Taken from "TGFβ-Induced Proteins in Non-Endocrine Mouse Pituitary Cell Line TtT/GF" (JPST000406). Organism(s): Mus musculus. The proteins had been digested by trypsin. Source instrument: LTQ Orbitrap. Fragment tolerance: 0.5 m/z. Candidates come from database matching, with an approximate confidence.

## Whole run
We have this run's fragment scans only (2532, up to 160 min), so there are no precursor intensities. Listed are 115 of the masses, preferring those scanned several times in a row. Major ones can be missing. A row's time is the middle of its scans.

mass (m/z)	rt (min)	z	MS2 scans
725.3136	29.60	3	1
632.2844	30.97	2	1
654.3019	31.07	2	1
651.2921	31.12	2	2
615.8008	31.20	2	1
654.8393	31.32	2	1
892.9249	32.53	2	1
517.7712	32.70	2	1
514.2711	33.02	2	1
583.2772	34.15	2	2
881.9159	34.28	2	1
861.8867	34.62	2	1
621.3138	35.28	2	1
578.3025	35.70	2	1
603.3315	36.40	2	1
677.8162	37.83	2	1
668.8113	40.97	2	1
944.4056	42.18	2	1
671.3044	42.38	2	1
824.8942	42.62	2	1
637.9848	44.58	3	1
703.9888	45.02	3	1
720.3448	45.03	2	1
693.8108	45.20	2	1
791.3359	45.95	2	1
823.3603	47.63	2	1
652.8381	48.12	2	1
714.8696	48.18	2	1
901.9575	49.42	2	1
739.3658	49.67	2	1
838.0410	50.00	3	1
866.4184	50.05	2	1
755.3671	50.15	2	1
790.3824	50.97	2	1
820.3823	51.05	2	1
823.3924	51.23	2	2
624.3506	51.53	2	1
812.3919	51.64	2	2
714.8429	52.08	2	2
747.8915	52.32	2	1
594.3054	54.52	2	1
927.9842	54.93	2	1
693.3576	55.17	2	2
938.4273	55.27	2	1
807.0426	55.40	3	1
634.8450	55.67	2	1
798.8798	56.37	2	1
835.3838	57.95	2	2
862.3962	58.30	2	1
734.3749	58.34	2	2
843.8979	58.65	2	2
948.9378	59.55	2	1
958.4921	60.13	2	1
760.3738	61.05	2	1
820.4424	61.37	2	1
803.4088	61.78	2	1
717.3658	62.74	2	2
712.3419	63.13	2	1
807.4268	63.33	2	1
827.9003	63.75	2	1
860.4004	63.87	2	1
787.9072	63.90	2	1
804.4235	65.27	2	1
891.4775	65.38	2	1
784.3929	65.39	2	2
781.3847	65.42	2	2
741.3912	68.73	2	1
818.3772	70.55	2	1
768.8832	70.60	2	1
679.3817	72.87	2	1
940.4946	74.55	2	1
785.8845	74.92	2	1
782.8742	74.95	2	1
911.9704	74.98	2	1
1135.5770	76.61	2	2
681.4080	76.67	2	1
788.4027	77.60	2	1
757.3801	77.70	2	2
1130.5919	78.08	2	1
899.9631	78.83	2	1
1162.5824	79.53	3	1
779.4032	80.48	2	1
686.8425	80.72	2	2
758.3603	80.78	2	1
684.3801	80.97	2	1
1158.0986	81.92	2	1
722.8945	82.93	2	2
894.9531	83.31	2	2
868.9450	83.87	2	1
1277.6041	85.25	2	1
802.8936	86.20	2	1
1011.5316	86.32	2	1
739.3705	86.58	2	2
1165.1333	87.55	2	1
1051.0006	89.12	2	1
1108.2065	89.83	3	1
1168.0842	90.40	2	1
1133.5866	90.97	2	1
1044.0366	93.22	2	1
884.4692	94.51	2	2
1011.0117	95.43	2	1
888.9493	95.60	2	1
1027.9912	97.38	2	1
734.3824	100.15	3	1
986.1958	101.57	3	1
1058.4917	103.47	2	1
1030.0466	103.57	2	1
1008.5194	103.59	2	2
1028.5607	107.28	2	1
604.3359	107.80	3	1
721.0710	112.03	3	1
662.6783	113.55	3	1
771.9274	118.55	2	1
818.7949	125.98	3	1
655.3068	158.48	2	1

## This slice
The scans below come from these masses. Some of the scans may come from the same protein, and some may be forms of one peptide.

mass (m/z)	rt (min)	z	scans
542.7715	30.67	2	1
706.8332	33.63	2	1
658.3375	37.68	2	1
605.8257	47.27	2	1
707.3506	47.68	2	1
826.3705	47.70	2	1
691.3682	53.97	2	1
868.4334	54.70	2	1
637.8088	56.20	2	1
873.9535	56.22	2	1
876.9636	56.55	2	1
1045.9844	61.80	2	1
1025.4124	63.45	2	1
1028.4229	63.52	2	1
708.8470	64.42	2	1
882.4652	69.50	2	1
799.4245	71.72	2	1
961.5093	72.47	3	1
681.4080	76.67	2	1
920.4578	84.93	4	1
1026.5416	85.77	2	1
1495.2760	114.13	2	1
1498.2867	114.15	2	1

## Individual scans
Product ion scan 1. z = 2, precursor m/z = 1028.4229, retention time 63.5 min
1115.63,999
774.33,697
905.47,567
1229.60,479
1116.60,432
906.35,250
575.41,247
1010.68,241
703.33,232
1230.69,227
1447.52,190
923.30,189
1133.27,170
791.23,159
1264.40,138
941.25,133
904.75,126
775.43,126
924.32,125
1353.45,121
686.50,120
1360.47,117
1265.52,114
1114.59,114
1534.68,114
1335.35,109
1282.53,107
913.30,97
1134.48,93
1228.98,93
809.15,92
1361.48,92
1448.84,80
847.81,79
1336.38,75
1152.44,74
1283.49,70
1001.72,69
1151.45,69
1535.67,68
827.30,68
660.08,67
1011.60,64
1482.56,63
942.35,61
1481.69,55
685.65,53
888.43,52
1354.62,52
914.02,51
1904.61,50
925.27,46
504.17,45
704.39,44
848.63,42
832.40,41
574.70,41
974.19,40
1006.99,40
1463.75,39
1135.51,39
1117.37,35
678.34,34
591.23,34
Top candidate: ETMC(cam)SSMNPIMAQC(cam)FDK(+6)
Conf.: confident, 99%
Protein: Unconventional myosin-Ic (Myo1c, Q9WTI7)
Ion assignments:
ion	m/z
b4-H2O	504.17
y4	575.41
b5-H2O	591.23
b6-H2O	678.34
y5	703.33
y5 iso1	704.39
y6	774.33
y6 iso1	775.43
b7-H2O	809.15
b7	827.30
y14^2	847.81
y7-NH3	888.43
y7	905.47
y7 iso1	906.35
y15^2 or a8	913.30
b8-H2O	923.30
b8	941.25
b8 iso1	942.35
y9	1115.63
y9 iso1	1116.60
b10-H2O	1133.27
b10	1151.45
y10	1229.60
y10 iso1	1230.69
b11-H2O	1264.40
b11	1282.53
b11 iso1	1283.49
b12-H2O	1335.35
b12	1353.45
b12 iso1	1354.62
y11	1360.47
y11 iso1	1361.48
y12	1447.52
b13-H2O	1463.75
b13	1481.69
b13 iso1	1482.56
y13	1534.68
y13 iso1	1535.67

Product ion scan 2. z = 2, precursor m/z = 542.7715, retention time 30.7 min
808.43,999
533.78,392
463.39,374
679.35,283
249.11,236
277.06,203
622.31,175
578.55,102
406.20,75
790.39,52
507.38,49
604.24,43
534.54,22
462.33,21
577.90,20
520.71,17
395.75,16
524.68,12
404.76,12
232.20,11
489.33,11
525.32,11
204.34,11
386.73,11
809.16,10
Top candidate: YIETDPANR(+6)
Conf.: confident, 99%
Protein: Gelsolin (Gsn, P13020)
Ion assignments:
ion	m/z
a2	249.11
b2	277.06
b3	406.20
y4	463.39
b4	507.38
prec-H2O^2	533.78
y5	578.55
b5-H2O	604.24
b5	622.31
y6	679.35
y7	808.43

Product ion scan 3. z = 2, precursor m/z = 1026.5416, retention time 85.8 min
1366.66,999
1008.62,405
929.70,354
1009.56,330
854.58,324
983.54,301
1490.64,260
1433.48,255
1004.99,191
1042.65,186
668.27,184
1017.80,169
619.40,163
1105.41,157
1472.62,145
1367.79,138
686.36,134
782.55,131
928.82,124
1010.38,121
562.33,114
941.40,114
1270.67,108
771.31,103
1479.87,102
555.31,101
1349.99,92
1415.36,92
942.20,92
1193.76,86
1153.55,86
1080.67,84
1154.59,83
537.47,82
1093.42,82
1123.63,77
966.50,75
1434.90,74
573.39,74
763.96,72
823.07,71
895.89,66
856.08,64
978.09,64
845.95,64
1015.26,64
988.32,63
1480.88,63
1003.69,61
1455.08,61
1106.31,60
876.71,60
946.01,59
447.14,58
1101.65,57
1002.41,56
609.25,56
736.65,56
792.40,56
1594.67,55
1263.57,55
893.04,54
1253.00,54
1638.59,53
Top candidate: SLEGADLPNLLFYGPPGTGK(+6)
Conf.: fairly confident, 90%
Protein: Replication factor C subunit 4 (Rfc4, Q99J62)
Ion assignments:
ion	m/z
y5-H2O	447.14
b6-H2O	555.31
y6	562.33
b6	573.39
y7	619.40
b7-H2O	668.27
b7	686.36
y8	782.55
y9	929.70
prec-H2O^2	1017.80
y10	1042.65
b11	1123.63
b12	1270.67
y13	1366.66
y13 iso1	1367.79
b14-H2O	1472.62
y14	1479.87
y14 iso1	1480.88
b14	1490.64

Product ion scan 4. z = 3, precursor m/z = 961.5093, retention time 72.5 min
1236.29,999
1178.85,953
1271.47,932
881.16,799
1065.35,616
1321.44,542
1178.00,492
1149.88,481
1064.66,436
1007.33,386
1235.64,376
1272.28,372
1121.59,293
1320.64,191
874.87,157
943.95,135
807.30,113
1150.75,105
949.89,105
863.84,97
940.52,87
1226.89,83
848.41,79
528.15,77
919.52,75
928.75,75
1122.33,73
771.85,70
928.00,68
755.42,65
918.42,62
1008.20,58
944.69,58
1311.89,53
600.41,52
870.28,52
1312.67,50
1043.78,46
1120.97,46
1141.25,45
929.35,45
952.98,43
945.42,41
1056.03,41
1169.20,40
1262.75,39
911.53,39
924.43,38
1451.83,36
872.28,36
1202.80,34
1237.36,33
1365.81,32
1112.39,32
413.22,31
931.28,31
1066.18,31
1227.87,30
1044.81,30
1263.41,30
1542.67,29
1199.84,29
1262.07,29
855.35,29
Top candidate: LEVADGGLDSAELATQLGVEHQAVVGAVK(+6)
Conf.: confident, 99%
Protein: Phenylalanine--tRNA ligase alpha subunit (Farsa, Q8C0C7)
Ion assignments:
ion	m/z
b4	413.22
b5	528.15
y12^2	600.41
b8	755.42
y16^2	807.30
y17^2	863.84
b9	870.28
y27-H2O^3	874.87
y27^3	881.16
b19-H2O^2	911.53
y18^2	928.00
b10-NH3	940.52
y20^2	1007.33
y10	1043.78
y10 iso1	1044.81
y21^2	1064.66
y22^2	1121.59
y23^2	1149.88
y24^2	1178.00
y12	1199.84
b24^2	1202.80
y25-H2O^2	1226.89
y25^2	1235.64
y26^2	1271.47
y27^2	1320.64
b28^2	1365.81

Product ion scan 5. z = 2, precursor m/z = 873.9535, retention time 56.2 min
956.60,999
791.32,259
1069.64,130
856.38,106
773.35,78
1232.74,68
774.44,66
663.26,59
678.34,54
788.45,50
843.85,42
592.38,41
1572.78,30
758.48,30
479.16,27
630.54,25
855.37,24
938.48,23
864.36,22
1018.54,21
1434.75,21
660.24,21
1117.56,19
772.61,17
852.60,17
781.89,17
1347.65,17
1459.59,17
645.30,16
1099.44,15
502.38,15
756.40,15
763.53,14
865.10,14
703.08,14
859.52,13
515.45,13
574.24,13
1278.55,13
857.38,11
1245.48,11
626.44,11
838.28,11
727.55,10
Top candidate: IAQSDYIPTQQDVLR
Conf.: confident, 99%
Protein: Guanine nucleotide-binding protein G(i) subunit alpha-2 (Gnai2, P08752)
Ion assignments:
ion	m/z
y4	502.38
y5	630.54
b6-H2O	660.24
b6	678.34
y6	758.48
b7-H2O	773.35
b7	791.32
y8-H2O	938.48
y8	956.60
y9	1069.64
b10	1117.56
y10	1232.74
y12	1434.75
b14	1572.78

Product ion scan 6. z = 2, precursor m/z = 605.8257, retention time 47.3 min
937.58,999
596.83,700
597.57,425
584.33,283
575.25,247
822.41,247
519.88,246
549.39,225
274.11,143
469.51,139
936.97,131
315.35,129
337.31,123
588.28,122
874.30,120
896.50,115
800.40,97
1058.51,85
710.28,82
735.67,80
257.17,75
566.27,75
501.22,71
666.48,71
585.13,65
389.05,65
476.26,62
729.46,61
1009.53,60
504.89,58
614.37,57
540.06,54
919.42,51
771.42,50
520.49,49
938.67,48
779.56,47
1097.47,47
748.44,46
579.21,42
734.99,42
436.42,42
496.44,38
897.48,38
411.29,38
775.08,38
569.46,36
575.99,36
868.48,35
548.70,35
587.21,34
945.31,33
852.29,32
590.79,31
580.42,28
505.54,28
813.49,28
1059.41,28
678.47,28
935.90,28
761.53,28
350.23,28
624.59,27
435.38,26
Top candidate: LC(cam)DSGELVAIK(+6)
Conf.: confident, 99%
Protein: Glycogen synthase kinase-3 beta (Gsk3b, Q9WV60)
Ion assignments:
ion	m/z
b2	274.11
y3	337.31
b3	389.05
y4	436.42
y9^2	469.51
b4	476.26
y5	549.39
prec-H2O^2	596.83
y6	678.47
y8	822.41
b8	874.30
y9-H2O	919.42
y9	937.58
y9 iso1	938.67
b9	945.31
b10	1058.51
b10 iso1	1059.41
y10	1097.47

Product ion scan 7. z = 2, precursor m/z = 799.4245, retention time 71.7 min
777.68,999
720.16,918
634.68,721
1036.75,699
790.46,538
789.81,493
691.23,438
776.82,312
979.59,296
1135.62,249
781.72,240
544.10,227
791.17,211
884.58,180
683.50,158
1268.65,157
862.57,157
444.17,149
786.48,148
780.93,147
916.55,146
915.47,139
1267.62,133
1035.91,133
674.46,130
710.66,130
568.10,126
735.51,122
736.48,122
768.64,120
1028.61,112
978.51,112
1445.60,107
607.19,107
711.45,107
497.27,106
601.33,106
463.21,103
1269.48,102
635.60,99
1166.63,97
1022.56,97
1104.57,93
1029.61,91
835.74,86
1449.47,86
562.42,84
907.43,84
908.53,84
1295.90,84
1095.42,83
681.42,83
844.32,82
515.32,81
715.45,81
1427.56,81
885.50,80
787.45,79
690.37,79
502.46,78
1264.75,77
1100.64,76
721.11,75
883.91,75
Top candidate: TMTEVGGSVEDLILK(+6)
Conf.: confident, 99%
Protein: Cathepsin D (Ctsd, P18242)
Ion assignments:
ion	m/z
b4	463.21
b5	562.42
b6-H2O	601.33
y13^2	683.50
prec-H2O^2	790.46
y7	835.74
b9-H2O	844.32
b9	862.57
y9	979.59
y10	1036.75
y11	1135.62
y12	1264.75
b14	1445.60

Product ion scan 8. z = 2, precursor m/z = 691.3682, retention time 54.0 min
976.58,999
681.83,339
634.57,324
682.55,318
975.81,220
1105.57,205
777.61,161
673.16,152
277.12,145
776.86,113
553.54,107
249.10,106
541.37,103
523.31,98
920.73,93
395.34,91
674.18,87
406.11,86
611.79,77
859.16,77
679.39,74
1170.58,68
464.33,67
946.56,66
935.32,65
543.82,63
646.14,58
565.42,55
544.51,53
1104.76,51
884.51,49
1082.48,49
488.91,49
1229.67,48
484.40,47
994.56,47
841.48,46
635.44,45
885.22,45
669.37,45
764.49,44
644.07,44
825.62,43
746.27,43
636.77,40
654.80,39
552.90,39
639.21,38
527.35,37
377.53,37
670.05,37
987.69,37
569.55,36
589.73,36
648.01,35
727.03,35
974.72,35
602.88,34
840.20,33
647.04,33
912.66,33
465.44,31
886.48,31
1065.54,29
Top candidate: LYEPDQLQELK(+6)
Conf.: confident, 99%
Protein: Constitutive coactivator of PPAR-gamma-like protein 1 (FAM120A, Q6A0A9) (or a close relative)
Ion assignments:
ion	m/z
a2	249.10
b2	277.12
y3	395.34
b3	406.11
y8^2	488.91
y4	523.31
y9^2	553.54
y10^2	634.57
prec-H2O^2	682.55
b6	746.27
y6	764.49
b7-H2O	841.48
y8	976.58
y9	1105.57
b10	1229.67

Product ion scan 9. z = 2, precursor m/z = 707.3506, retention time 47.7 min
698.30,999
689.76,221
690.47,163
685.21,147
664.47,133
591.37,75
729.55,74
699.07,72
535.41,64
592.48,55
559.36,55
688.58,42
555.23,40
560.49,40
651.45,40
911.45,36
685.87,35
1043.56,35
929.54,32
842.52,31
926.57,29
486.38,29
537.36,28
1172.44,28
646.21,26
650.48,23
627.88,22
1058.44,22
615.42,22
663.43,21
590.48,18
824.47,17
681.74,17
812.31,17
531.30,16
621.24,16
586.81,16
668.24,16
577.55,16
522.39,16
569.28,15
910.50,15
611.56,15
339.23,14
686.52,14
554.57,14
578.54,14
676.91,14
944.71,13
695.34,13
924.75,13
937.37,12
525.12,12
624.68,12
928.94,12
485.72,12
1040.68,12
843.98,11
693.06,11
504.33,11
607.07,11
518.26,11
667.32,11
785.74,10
Top candidate: QLENSLNEFGEK(+6)
Conf.: confident, 99%
Protein: Threonine--tRNA ligase 1, cytoplasmic (Tars1, Q9D0R2)
Ion assignments:
ion	m/z
y4	486.38
b5-NH3	555.23
y5	615.42
prec-H2O^2	698.30
y6	729.55
y7	842.52
y8	929.54
y9	1043.56

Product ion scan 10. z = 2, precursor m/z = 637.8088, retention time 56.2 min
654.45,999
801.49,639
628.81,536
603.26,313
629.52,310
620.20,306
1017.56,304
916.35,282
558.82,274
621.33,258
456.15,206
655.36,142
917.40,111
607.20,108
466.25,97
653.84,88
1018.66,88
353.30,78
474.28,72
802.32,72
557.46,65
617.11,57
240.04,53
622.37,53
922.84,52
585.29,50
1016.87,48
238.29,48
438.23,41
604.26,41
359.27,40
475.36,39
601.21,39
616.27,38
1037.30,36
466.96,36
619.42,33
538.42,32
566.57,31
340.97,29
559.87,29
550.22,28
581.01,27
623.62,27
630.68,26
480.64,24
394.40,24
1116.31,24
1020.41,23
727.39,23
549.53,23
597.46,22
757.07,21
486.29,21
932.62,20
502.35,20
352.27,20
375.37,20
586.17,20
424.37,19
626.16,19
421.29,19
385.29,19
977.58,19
Top candidate: GTVTDFPGFDGR(+6)
Conf.: confident, 99%
Protein: Annexin A5 (Anxa5, P48036)
Ion assignments:
ion	m/z
y2	238.29
y3	353.30
b4	359.27
b5-H2O	456.15
b5	474.28
y5	557.46
y10^2	558.82
b6-H2O	603.26
b6-H2O iso1	604.26
prec-H2O^2	628.81
y6	654.45
y6 iso1	655.36
y7	801.49
y7 iso1	802.32
y8	916.35
y8 iso1	917.40
y9	1017.56
y9 iso1	1018.66

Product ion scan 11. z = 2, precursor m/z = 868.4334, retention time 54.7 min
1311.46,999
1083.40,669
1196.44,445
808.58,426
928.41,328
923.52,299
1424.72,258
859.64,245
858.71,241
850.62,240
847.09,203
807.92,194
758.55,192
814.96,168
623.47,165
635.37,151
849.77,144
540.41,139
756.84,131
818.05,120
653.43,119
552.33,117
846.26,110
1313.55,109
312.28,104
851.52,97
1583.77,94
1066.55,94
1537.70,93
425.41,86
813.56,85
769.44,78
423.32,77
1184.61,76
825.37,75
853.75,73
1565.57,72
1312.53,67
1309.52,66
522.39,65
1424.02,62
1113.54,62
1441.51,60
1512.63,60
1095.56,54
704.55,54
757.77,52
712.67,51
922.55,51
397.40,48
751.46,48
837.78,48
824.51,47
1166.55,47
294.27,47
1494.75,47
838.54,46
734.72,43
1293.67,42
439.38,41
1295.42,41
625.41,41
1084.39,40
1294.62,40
Top candidate: TPLIDLC(cam)DGQAEQAAK(+6)
Conf.: confident, 99%
Protein: Constitutive coactivator of PPAR-gamma-like protein 1 (FAM120A, Q6A0A9)
Ion assignments:
ion	m/z
b3-H2O	294.27
b3	312.28
a4	397.40
y4	423.32
b4	425.41
b5-H2O	522.39
b5	540.41
y5	552.33
y6	623.47
a6	625.41
b6-H2O	635.37
b6	653.43
y7	751.46
y14^2	769.44
y8	808.58
b7	813.56
y15^2	818.05
prec-H2O^2	859.64
y9	923.52
b8	928.41
y10-NH3	1066.55
y10	1083.40
y10 iso1	1084.39
b10-H2O	1095.56
b10	1113.54
b11-H2O	1166.55
b11	1184.61
y11	1196.44
y12-H2O	1293.67
y12	1311.46
y12 iso1	1312.53
b12	1313.55
y13	1424.72
b13	1441.51
b14-H2O	1494.75
b14	1512.63
y14	1537.70
b15	1583.77

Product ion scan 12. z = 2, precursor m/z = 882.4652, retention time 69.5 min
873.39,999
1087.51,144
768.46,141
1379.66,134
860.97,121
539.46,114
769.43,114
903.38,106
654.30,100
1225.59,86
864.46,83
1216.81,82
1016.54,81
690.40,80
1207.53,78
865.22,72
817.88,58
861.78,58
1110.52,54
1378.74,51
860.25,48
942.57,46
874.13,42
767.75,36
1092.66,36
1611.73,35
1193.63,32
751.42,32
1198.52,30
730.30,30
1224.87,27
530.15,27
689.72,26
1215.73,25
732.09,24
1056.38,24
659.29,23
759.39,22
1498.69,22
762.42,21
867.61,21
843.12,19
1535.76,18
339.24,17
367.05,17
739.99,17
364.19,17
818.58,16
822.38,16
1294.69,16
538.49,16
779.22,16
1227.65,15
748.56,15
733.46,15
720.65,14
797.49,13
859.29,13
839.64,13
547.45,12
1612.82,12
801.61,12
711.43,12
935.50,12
Top candidate: EVGVYEALK(+6)DDSWLK(+6)
Conf.: confident, 99%
Protein: Malate dehydrogenase, cytoplasmic (Mdh1, P14152)
Ion assignments:
ion	m/z
b5-H2O	530.15
y4	539.46
y5	654.30
b6-H2O	659.29
y11^2	690.40
b7-H2O	730.30
y6-H2O	751.42
y13-H2O^2	759.39
y13^2	768.46
y14^2	817.88
prec-H2O^2	873.39
y7	903.38
y8	1016.54
y9	1087.51
b10-H2O	1092.66
b10	1110.52
y10-H2O	1198.52
b11-H2O	1207.53
y10	1216.81
b11	1225.59
y11	1379.66
b13	1498.69
b14	1611.73
b14 iso1	1612.82

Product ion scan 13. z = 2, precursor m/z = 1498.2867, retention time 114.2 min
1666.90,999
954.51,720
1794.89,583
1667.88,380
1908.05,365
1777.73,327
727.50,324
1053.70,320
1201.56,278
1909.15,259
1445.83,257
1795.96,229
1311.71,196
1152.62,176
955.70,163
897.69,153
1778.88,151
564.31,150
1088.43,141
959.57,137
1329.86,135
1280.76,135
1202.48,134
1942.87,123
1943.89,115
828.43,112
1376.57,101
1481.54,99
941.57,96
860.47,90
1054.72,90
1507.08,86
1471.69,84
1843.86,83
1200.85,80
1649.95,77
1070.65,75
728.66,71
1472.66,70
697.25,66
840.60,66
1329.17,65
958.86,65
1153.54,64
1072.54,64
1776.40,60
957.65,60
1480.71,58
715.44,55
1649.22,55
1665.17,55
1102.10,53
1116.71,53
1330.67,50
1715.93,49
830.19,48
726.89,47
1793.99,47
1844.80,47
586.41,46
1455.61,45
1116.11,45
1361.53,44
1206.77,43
Top candidate: LMEPIYLVEIQC(cam)PEQVVGGIYGVLNR(+6)
Conf.: confident, 99%
Protein: Elongation factor 2 (Eef2, P58252)
Ion assignments:
ion	m/z
y5	564.31
y6	727.50
y6 iso1	728.66
y7	840.60
b7	860.47
y8	897.69
b8-H2O	941.57
y9	954.51
y9 iso1	955.70
b8	959.57
y10	1053.70
y10 iso1	1054.72
b9-H2O	1070.65
b9	1088.43
y20-H2O^2	1116.11
y11	1152.62
y11 iso1	1153.54
b10	1201.56
b10 iso1	1202.48
y21^2	1206.77
y12	1280.76
b11-H2O or y23^2	1311.71
b11	1329.86
b11 iso1	1330.67
y24^2	1376.57
b12-H2O	1471.69
y14	1507.08
y15-NH3	1649.95
y15	1666.90
y15 iso1	1667.88
b14	1715.93
y16	1794.89
y16 iso1	1795.96
b15	1843.86
b15 iso1	1844.80
y17	1908.05
y17 iso1	1909.15
b16	1942.87
b16 iso1	1943.89

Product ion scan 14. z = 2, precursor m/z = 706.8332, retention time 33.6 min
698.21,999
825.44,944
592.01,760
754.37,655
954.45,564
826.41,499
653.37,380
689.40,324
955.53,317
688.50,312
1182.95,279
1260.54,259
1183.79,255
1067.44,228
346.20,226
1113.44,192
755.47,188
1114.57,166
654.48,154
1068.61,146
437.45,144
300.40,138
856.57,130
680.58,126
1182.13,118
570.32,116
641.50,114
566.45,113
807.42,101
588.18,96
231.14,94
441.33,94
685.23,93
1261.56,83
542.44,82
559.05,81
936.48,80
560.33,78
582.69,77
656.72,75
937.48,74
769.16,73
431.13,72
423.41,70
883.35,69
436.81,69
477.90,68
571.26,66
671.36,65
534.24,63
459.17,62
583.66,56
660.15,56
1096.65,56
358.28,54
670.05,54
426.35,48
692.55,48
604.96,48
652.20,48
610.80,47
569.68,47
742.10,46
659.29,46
Top candidate: TEDLEATSEHFK(+6)
Conf.: confident, 99%
Protein: Vesicle-associated membrane protein 8 (Vamp8, O70404)
Ion assignments:
ion	m/z
b2	231.14
y2	300.40
b3	346.20
a4	431.13
y3	437.45
b4-H2O	441.33
b4	459.17
y8^2	477.90
y9^2	534.24
a5	560.33
y4	566.45
b5-H2O	570.32
b5	588.18
y10^2	592.01
y5	653.37
y5 iso1	654.48
b6	659.29
prec-H2O^2	698.21
y6	754.37
y6 iso1	755.47
y7-H2O	807.42
y7	825.44
y7 iso1	826.41
y8-H2O	936.48
y8	954.45
y8 iso1	955.53
y9	1067.44
y9 iso1	1068.61
b10	1113.44
b10 iso1	1114.57
b11	1260.54
b11 iso1	1261.56

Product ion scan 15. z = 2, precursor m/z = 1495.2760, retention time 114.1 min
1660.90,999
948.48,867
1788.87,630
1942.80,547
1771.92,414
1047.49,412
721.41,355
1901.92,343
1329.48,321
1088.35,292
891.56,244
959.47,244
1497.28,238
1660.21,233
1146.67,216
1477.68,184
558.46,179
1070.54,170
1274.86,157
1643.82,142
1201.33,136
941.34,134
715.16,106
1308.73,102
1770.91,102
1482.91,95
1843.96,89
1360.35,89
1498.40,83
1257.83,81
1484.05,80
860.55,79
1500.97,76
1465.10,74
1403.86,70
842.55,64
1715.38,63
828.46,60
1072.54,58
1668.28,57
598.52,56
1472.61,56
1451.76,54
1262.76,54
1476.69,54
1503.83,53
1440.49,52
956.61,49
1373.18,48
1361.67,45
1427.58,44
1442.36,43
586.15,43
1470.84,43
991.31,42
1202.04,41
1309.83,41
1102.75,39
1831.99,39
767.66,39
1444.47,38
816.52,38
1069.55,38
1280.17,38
Against scan 13, this peptide measures about 6.02 Da lighter. Shared peaks include scan 13's b7, b8, b9, b10, b11, b15 and b16. Moved by the same mass: scan 13's y5 to 558.46, y6 to 721.41, y8 to 891.56, y9 to 948.48, y10 to 1047.49.
Top candidate: LMEPIYLVEIQC(cam)PEQVVGGIYGVLNR
Conf.: confident, 99%
Protein: Elongation factor 2 (Eef2, P58252)
Ion assignments:
ion	m/z
y5	558.46
y6	721.41
y7-H2O	816.52
b7-H2O	842.55
b7	860.55
y8	891.56
b8-H2O	941.34
y9	948.48
b8	959.47
y10	1047.49
b9-H2O	1070.54
b9	1088.35
y11	1146.67
b10	1201.33
y12	1274.86
y23^2	1308.73
b11	1329.48
y24^2	1373.18
y13	1403.86
b12-NH3	1472.61
y14-H2O	1482.91
y14-H2O iso1	1484.05
y14	1500.97
y15-NH3	1643.82
y15	1660.90
y16-H2O	1770.91
y16-NH3	1771.92
y16	1788.87
b15	1843.96
y17	1901.92
b16	1942.80

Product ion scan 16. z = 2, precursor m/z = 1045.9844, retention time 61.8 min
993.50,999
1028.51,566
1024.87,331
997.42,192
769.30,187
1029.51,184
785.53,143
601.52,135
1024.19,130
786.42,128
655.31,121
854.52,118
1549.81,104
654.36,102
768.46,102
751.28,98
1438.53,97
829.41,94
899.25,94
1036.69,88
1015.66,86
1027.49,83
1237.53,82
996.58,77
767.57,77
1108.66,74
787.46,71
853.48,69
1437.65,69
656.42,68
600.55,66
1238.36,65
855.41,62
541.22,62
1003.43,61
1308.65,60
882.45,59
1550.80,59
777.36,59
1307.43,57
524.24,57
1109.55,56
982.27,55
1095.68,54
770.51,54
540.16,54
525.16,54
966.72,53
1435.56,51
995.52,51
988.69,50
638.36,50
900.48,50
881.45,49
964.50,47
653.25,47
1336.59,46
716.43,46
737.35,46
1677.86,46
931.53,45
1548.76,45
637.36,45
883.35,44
Top candidate: K(+6)SITYYDSMGGINNEAC(cam)R(+6)
Conf.: leaning, 75%
Alternatives: anything else - doubtful, 25%
Protein: Sentrin-specific protease 1 (Senp1, P59110), if the peptide is right
Ion assignments:
ion	m/z
y4-NH3	524.24
y4	541.22
y5-H2O	637.36
y5-NH3	638.36
y5	655.31
y5 iso1	656.42
y6-H2O	751.28
y6	769.30
y7	882.45
b8	964.50
y9	996.58
b9	1095.68

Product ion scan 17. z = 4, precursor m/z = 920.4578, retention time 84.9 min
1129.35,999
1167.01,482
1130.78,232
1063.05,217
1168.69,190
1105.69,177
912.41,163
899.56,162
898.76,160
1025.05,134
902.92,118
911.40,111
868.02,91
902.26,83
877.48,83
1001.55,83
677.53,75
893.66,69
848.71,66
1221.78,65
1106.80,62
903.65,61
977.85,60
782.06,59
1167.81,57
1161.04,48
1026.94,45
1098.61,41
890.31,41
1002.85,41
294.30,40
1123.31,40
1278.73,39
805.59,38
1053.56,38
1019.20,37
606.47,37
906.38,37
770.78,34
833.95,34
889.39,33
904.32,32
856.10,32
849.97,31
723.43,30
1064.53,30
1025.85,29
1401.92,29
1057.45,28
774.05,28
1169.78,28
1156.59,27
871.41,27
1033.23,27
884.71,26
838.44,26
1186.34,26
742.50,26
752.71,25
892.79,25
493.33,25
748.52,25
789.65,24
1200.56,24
Top candidate: LADDVDLEQVANETHGHVGADLAALC(cam)SEAALQAIR(+6)
Conf.: fairly confident, 90%
Protein: Transitional endoplasmic reticulum ATPase (Vcp, Q01853)
Ion assignments:
ion	m/z
y2	294.30
y4	493.33
y5	606.47
y6	677.53
b7	742.50
y7	748.52
b8	871.41
y8	877.48
b31^3	1063.05
b10	1098.61
b32^3	1105.69
b33^3	1129.35
b34^3	1167.01
b23^2	1186.34
b24^2	1221.78
b27^2	1401.92

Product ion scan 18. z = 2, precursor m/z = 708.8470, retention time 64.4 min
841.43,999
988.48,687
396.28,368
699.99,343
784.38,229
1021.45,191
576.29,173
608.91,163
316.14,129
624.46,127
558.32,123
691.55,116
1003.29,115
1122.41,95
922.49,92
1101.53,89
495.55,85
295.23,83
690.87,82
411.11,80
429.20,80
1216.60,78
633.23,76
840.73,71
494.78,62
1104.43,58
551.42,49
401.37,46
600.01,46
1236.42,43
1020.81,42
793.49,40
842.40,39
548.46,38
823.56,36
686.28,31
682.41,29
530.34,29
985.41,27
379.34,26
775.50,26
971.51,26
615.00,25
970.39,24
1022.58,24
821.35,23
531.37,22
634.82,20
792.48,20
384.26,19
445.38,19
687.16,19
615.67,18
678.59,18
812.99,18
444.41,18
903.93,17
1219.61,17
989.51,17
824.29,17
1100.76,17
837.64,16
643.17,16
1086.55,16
Top candidate: SLDLFGC(cam)EVTNR(+6)
Conf.: confident, 99%
Protein: Acidic leucine-rich nuclear phosphoprotein 32 family member B (Anp32b, Q9EST5)
Ion assignments:
ion	m/z
y2	295.23
b3	316.14
y3-NH3	379.34
y3	396.28
a4	401.37
b4-H2O	411.11
b4	429.20
y8^2	494.78
a5	548.46
y9^2	551.42
b5-H2O	558.32
b5	576.29
y10^2	608.91
y5	624.46
b6	633.23
prec-H2O^2	699.99
b7-H2O	775.50
y6	784.38
b7	793.49
y7	841.43
y7 iso1	842.40
b8	922.49
y8-H2O	970.39
y8-NH3	971.51
y8	988.48
y8 iso1	989.51
b9	1021.45
b9 iso1	1022.58
y9	1101.53
b10-H2O	1104.43
b10	1122.41
y10	1216.60

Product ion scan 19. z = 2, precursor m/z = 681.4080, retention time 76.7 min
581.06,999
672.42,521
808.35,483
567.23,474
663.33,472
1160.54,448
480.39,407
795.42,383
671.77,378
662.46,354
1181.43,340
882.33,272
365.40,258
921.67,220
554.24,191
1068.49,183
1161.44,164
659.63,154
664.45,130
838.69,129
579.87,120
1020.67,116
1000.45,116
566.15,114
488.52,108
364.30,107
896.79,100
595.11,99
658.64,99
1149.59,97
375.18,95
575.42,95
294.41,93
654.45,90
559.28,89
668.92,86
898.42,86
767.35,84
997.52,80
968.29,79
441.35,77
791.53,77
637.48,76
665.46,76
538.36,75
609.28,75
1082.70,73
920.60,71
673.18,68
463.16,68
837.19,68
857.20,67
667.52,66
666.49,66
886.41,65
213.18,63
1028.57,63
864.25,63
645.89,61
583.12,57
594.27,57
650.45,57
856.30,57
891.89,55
Top candidate: VLEVLQLSDALR(+6)
Conf.: confident, 99%
Protein: Cysteine--tRNA ligase, cytoplasmic (Cars1, Q9ER72)
Ion assignments:
ion	m/z
b2	213.18
y3	365.40
b4	441.35
y4-NH3	463.16
y4	480.39
b5	554.24
y5	567.23
y10^2	575.42
prec-H2O^2	672.42
b7	795.42
y7	808.35
b8	882.33
y8	921.67
b9	997.52
y9	1020.67
b10	1068.49
y10	1149.59
b11	1181.43

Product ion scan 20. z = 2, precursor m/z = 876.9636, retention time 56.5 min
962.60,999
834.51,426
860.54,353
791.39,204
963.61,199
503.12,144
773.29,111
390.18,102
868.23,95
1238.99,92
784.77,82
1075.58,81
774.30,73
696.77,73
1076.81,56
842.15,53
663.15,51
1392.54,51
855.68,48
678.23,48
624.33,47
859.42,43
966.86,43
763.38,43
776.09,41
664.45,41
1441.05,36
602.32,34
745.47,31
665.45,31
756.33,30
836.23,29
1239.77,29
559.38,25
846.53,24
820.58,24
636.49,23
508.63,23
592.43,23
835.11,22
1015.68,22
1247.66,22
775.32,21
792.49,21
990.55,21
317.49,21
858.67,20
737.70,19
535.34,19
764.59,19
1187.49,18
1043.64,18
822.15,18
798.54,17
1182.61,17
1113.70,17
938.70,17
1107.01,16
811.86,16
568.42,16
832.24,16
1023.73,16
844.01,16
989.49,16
Relative to scan 5, the neutral mass is about 6.02 Da heavier. The peaks in common include scan 5's b6 and b7. Shifted by that mass: scan 5's y5 to 636.49, y8 to 962.60, y9 to 1075.58, y10 to 1238.99.
Top candidate: IAQSDYIPTQQDVLR(+6)
Conf.: confident, 99%
Protein: Guanine nucleotide-binding protein G(i) subunit alpha-2 (Gnai2, P08752)
Ion assignments:
ion	m/z
y5	636.49
b6	678.23
a7	763.38
b7-H2O	773.29
y13^2	784.77
b7	791.39
b7 iso1	792.49
y14^2	820.58
a8	860.54
prec-H2O^2	868.23
y8	962.60
y8 iso1	963.61
b9	989.49
y9	1075.58
y10	1238.99

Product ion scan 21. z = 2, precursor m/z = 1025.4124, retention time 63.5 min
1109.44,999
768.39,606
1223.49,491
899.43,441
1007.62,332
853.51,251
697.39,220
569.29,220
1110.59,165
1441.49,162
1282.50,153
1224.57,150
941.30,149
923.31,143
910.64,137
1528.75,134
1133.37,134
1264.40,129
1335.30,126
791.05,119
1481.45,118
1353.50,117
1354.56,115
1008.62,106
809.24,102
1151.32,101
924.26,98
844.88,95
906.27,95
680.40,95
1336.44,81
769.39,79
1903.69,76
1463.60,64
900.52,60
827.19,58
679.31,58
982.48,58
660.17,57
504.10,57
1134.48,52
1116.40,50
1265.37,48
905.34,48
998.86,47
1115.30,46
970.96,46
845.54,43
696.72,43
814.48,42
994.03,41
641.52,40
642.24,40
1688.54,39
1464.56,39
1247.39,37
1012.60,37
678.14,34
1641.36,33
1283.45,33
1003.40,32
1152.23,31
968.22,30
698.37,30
Against scan 1, this peptide measures about 6.02 Da lighter. Shared peaks include scan 1's b7, b8, b10, b11, b12 and b13. Moved by the same mass: scan 1's y4 to 569.29, y5 to 697.39, y6 to 768.39, y7 to 899.43, y9 to 1109.44.
Top candidate: ETMC(cam)SSMNPIMAQC(cam)FDK
Conf.: confident, 99%
Protein: Unconventional myosin-Ic (Myo1c, Q9WTI7)
Ion assignments:
ion	m/z
b4-H2O	504.10
y4	569.29
b6-H2O	678.14
y5-H2O	679.31
y5-NH3	680.40
y5	697.39
y5 iso1	698.37
y6	768.39
y6 iso1	769.39
b7-H2O	809.24
b7	827.19
y14^2	844.88
y7	899.43
y7 iso1	900.52
y15^2	910.64
b8-H2O	923.31
b8	941.30
y8	1012.60
y9	1109.44
y9 iso1	1110.59
b10-H2O	1133.37
b10	1151.32
b10 iso1	1152.23
y10	1223.49
y10 iso1	1224.57
b11-H2O	1264.40
b11	1282.50
b11 iso1	1283.45
b12	1353.50
y12	1441.49
b13-H2O	1463.60
b13	1481.45
y13	1528.75
y14	1688.54

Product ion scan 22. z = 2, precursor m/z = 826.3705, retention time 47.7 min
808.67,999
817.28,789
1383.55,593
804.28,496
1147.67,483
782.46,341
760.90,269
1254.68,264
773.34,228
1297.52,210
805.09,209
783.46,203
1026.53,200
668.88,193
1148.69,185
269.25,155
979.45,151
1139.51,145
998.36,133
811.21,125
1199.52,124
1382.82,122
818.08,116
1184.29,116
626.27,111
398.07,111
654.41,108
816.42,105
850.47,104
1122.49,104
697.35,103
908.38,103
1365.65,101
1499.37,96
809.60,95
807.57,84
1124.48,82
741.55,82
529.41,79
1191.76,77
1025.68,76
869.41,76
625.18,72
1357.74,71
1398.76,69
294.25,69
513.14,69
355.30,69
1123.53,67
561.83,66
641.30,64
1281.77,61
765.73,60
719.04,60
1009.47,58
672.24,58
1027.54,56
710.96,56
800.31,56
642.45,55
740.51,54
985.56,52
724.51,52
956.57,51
Top candidate: MHEDINEEWISDK(+6)
Conf.: confident, 99%
Protein: NADH-ubiquinone oxidoreductase 75 kDa subunit, mitochondrial (Ndufs1, Q91VD9)
Ion assignments:
ion	m/z
b2	269.25
y3	355.30
b3	398.07
b4	513.14
b5	626.27
y5	654.41
b6	740.51
y12^2	760.90
prec-H2O^2	817.28
b7	869.41
b8	998.36
y8-NH3	1009.47
y8	1026.53
y8 iso1	1027.54
y9-NH3	1122.49
y9-NH3 iso1	1123.53
y9	1139.51
b9	1184.29
y10	1254.68
b10	1297.52
y11-H2O	1365.65
y11	1383.55
b12	1499.37

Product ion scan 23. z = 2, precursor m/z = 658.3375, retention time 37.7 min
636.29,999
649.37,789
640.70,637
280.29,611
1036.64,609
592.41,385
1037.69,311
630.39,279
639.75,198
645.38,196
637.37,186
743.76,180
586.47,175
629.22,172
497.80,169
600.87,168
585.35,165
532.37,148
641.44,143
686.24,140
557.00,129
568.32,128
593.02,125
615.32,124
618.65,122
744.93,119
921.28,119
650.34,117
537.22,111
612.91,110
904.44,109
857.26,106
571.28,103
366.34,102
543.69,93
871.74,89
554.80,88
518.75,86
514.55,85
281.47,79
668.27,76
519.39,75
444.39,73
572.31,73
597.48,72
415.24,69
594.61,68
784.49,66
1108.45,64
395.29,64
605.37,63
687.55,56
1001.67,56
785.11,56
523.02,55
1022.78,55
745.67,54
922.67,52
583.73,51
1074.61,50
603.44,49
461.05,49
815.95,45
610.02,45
Top candidate: DQAEQVLHDVR(+6)
Conf.: confident, 99%
Protein: Trifunctional purine biosynthetic protein adenosine-3 (Gart, Q64737)
Ion assignments:
ion	m/z
y2	280.29
y3	395.29
b4	444.39
y4	532.37
y10^2	600.87
y5	645.38
prec-H2O^2	649.37
b7	784.49
b8-NH3	904.44
y8	1001.67
b9	1036.64
b9 iso1	1037.69

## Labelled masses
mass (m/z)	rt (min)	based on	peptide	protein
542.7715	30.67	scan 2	YIETDPANR(+6)	Gsn
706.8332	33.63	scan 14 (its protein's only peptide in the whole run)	TEDLEATSEHFK(+6)	Vamp8 (rests on one peptide)
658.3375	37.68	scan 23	DQAEQVLHDVR(+6)	Gart
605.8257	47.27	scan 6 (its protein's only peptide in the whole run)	LC(cam)DSGELVAIK(+6)	Gsk3b (rests on one peptide)
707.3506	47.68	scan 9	QLENSLNEFGEK(+6)	Tars1
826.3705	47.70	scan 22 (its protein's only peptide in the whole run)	MHEDINEEWISDK(+6)	Ndufs1 (rests on one peptide)
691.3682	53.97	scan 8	LYEPDQLQELK(+6)	FAM120A (or a close relative)
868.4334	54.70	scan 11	TPLIDLC(cam)DGQAEQAAK(+6)	FAM120A
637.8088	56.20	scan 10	GTVTDFPGFDGR(+6)	Anxa5
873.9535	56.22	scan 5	IAQSDYIPTQQDVLR	Gnai2
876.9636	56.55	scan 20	IAQSDYIPTQQDVLR(+6)	Gnai2
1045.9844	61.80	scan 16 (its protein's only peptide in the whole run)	K(+6)SITYYDSMGGINNEAC(cam)R(+6) (uncertain)	Senp1, if the peptide is right (rests on one peptide)
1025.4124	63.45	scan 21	ETMC(cam)SSMNPIMAQC(cam)FDK	Myo1c
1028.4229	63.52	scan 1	ETMC(cam)SSMNPIMAQC(cam)FDK(+6)	Myo1c
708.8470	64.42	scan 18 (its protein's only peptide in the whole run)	SLDLFGC(cam)EVTNR(+6)	Anp32b (rests on one peptide)
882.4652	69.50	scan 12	EVGVYEALK(+6)DDSWLK(+6)	Mdh1
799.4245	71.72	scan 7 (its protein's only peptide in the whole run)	TMTEVGGSVEDLILK(+6)	Ctsd (rests on one peptide)
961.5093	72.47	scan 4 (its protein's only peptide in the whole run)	LEVADGGLDSAELATQLGVEHQAVVGAVK(+6)	Farsa (rests on one peptide)
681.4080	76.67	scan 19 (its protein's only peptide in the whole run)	VLEVLQLSDALR(+6)	Cars1 (rests on one peptide)
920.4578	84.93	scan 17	LADDVDLEQVANETHGHVGADLAALC(cam)SEAALQAIR(+6)	Vcp
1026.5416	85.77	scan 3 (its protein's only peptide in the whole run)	SLEGADLPNLLFYGPPGTGK(+6)	Rfc4 (rests on one peptide)
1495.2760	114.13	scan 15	LMEPIYLVEIQC(cam)PEQVVGGIYGVLNR	Eef2
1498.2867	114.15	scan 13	LMEPIYLVEIQC(cam)PEQVVGGIYGVLNR(+6)	Eef2

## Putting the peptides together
- Scans 8 and 11: 2 peptides of Constitutive coactivator of PPAR-gamma-like protein 1 (FAM120A, Q6A0A9). These scans cover residues 746-756 and 817-832 of its 1112 residues. 1 of the peptides could also come from a close relative.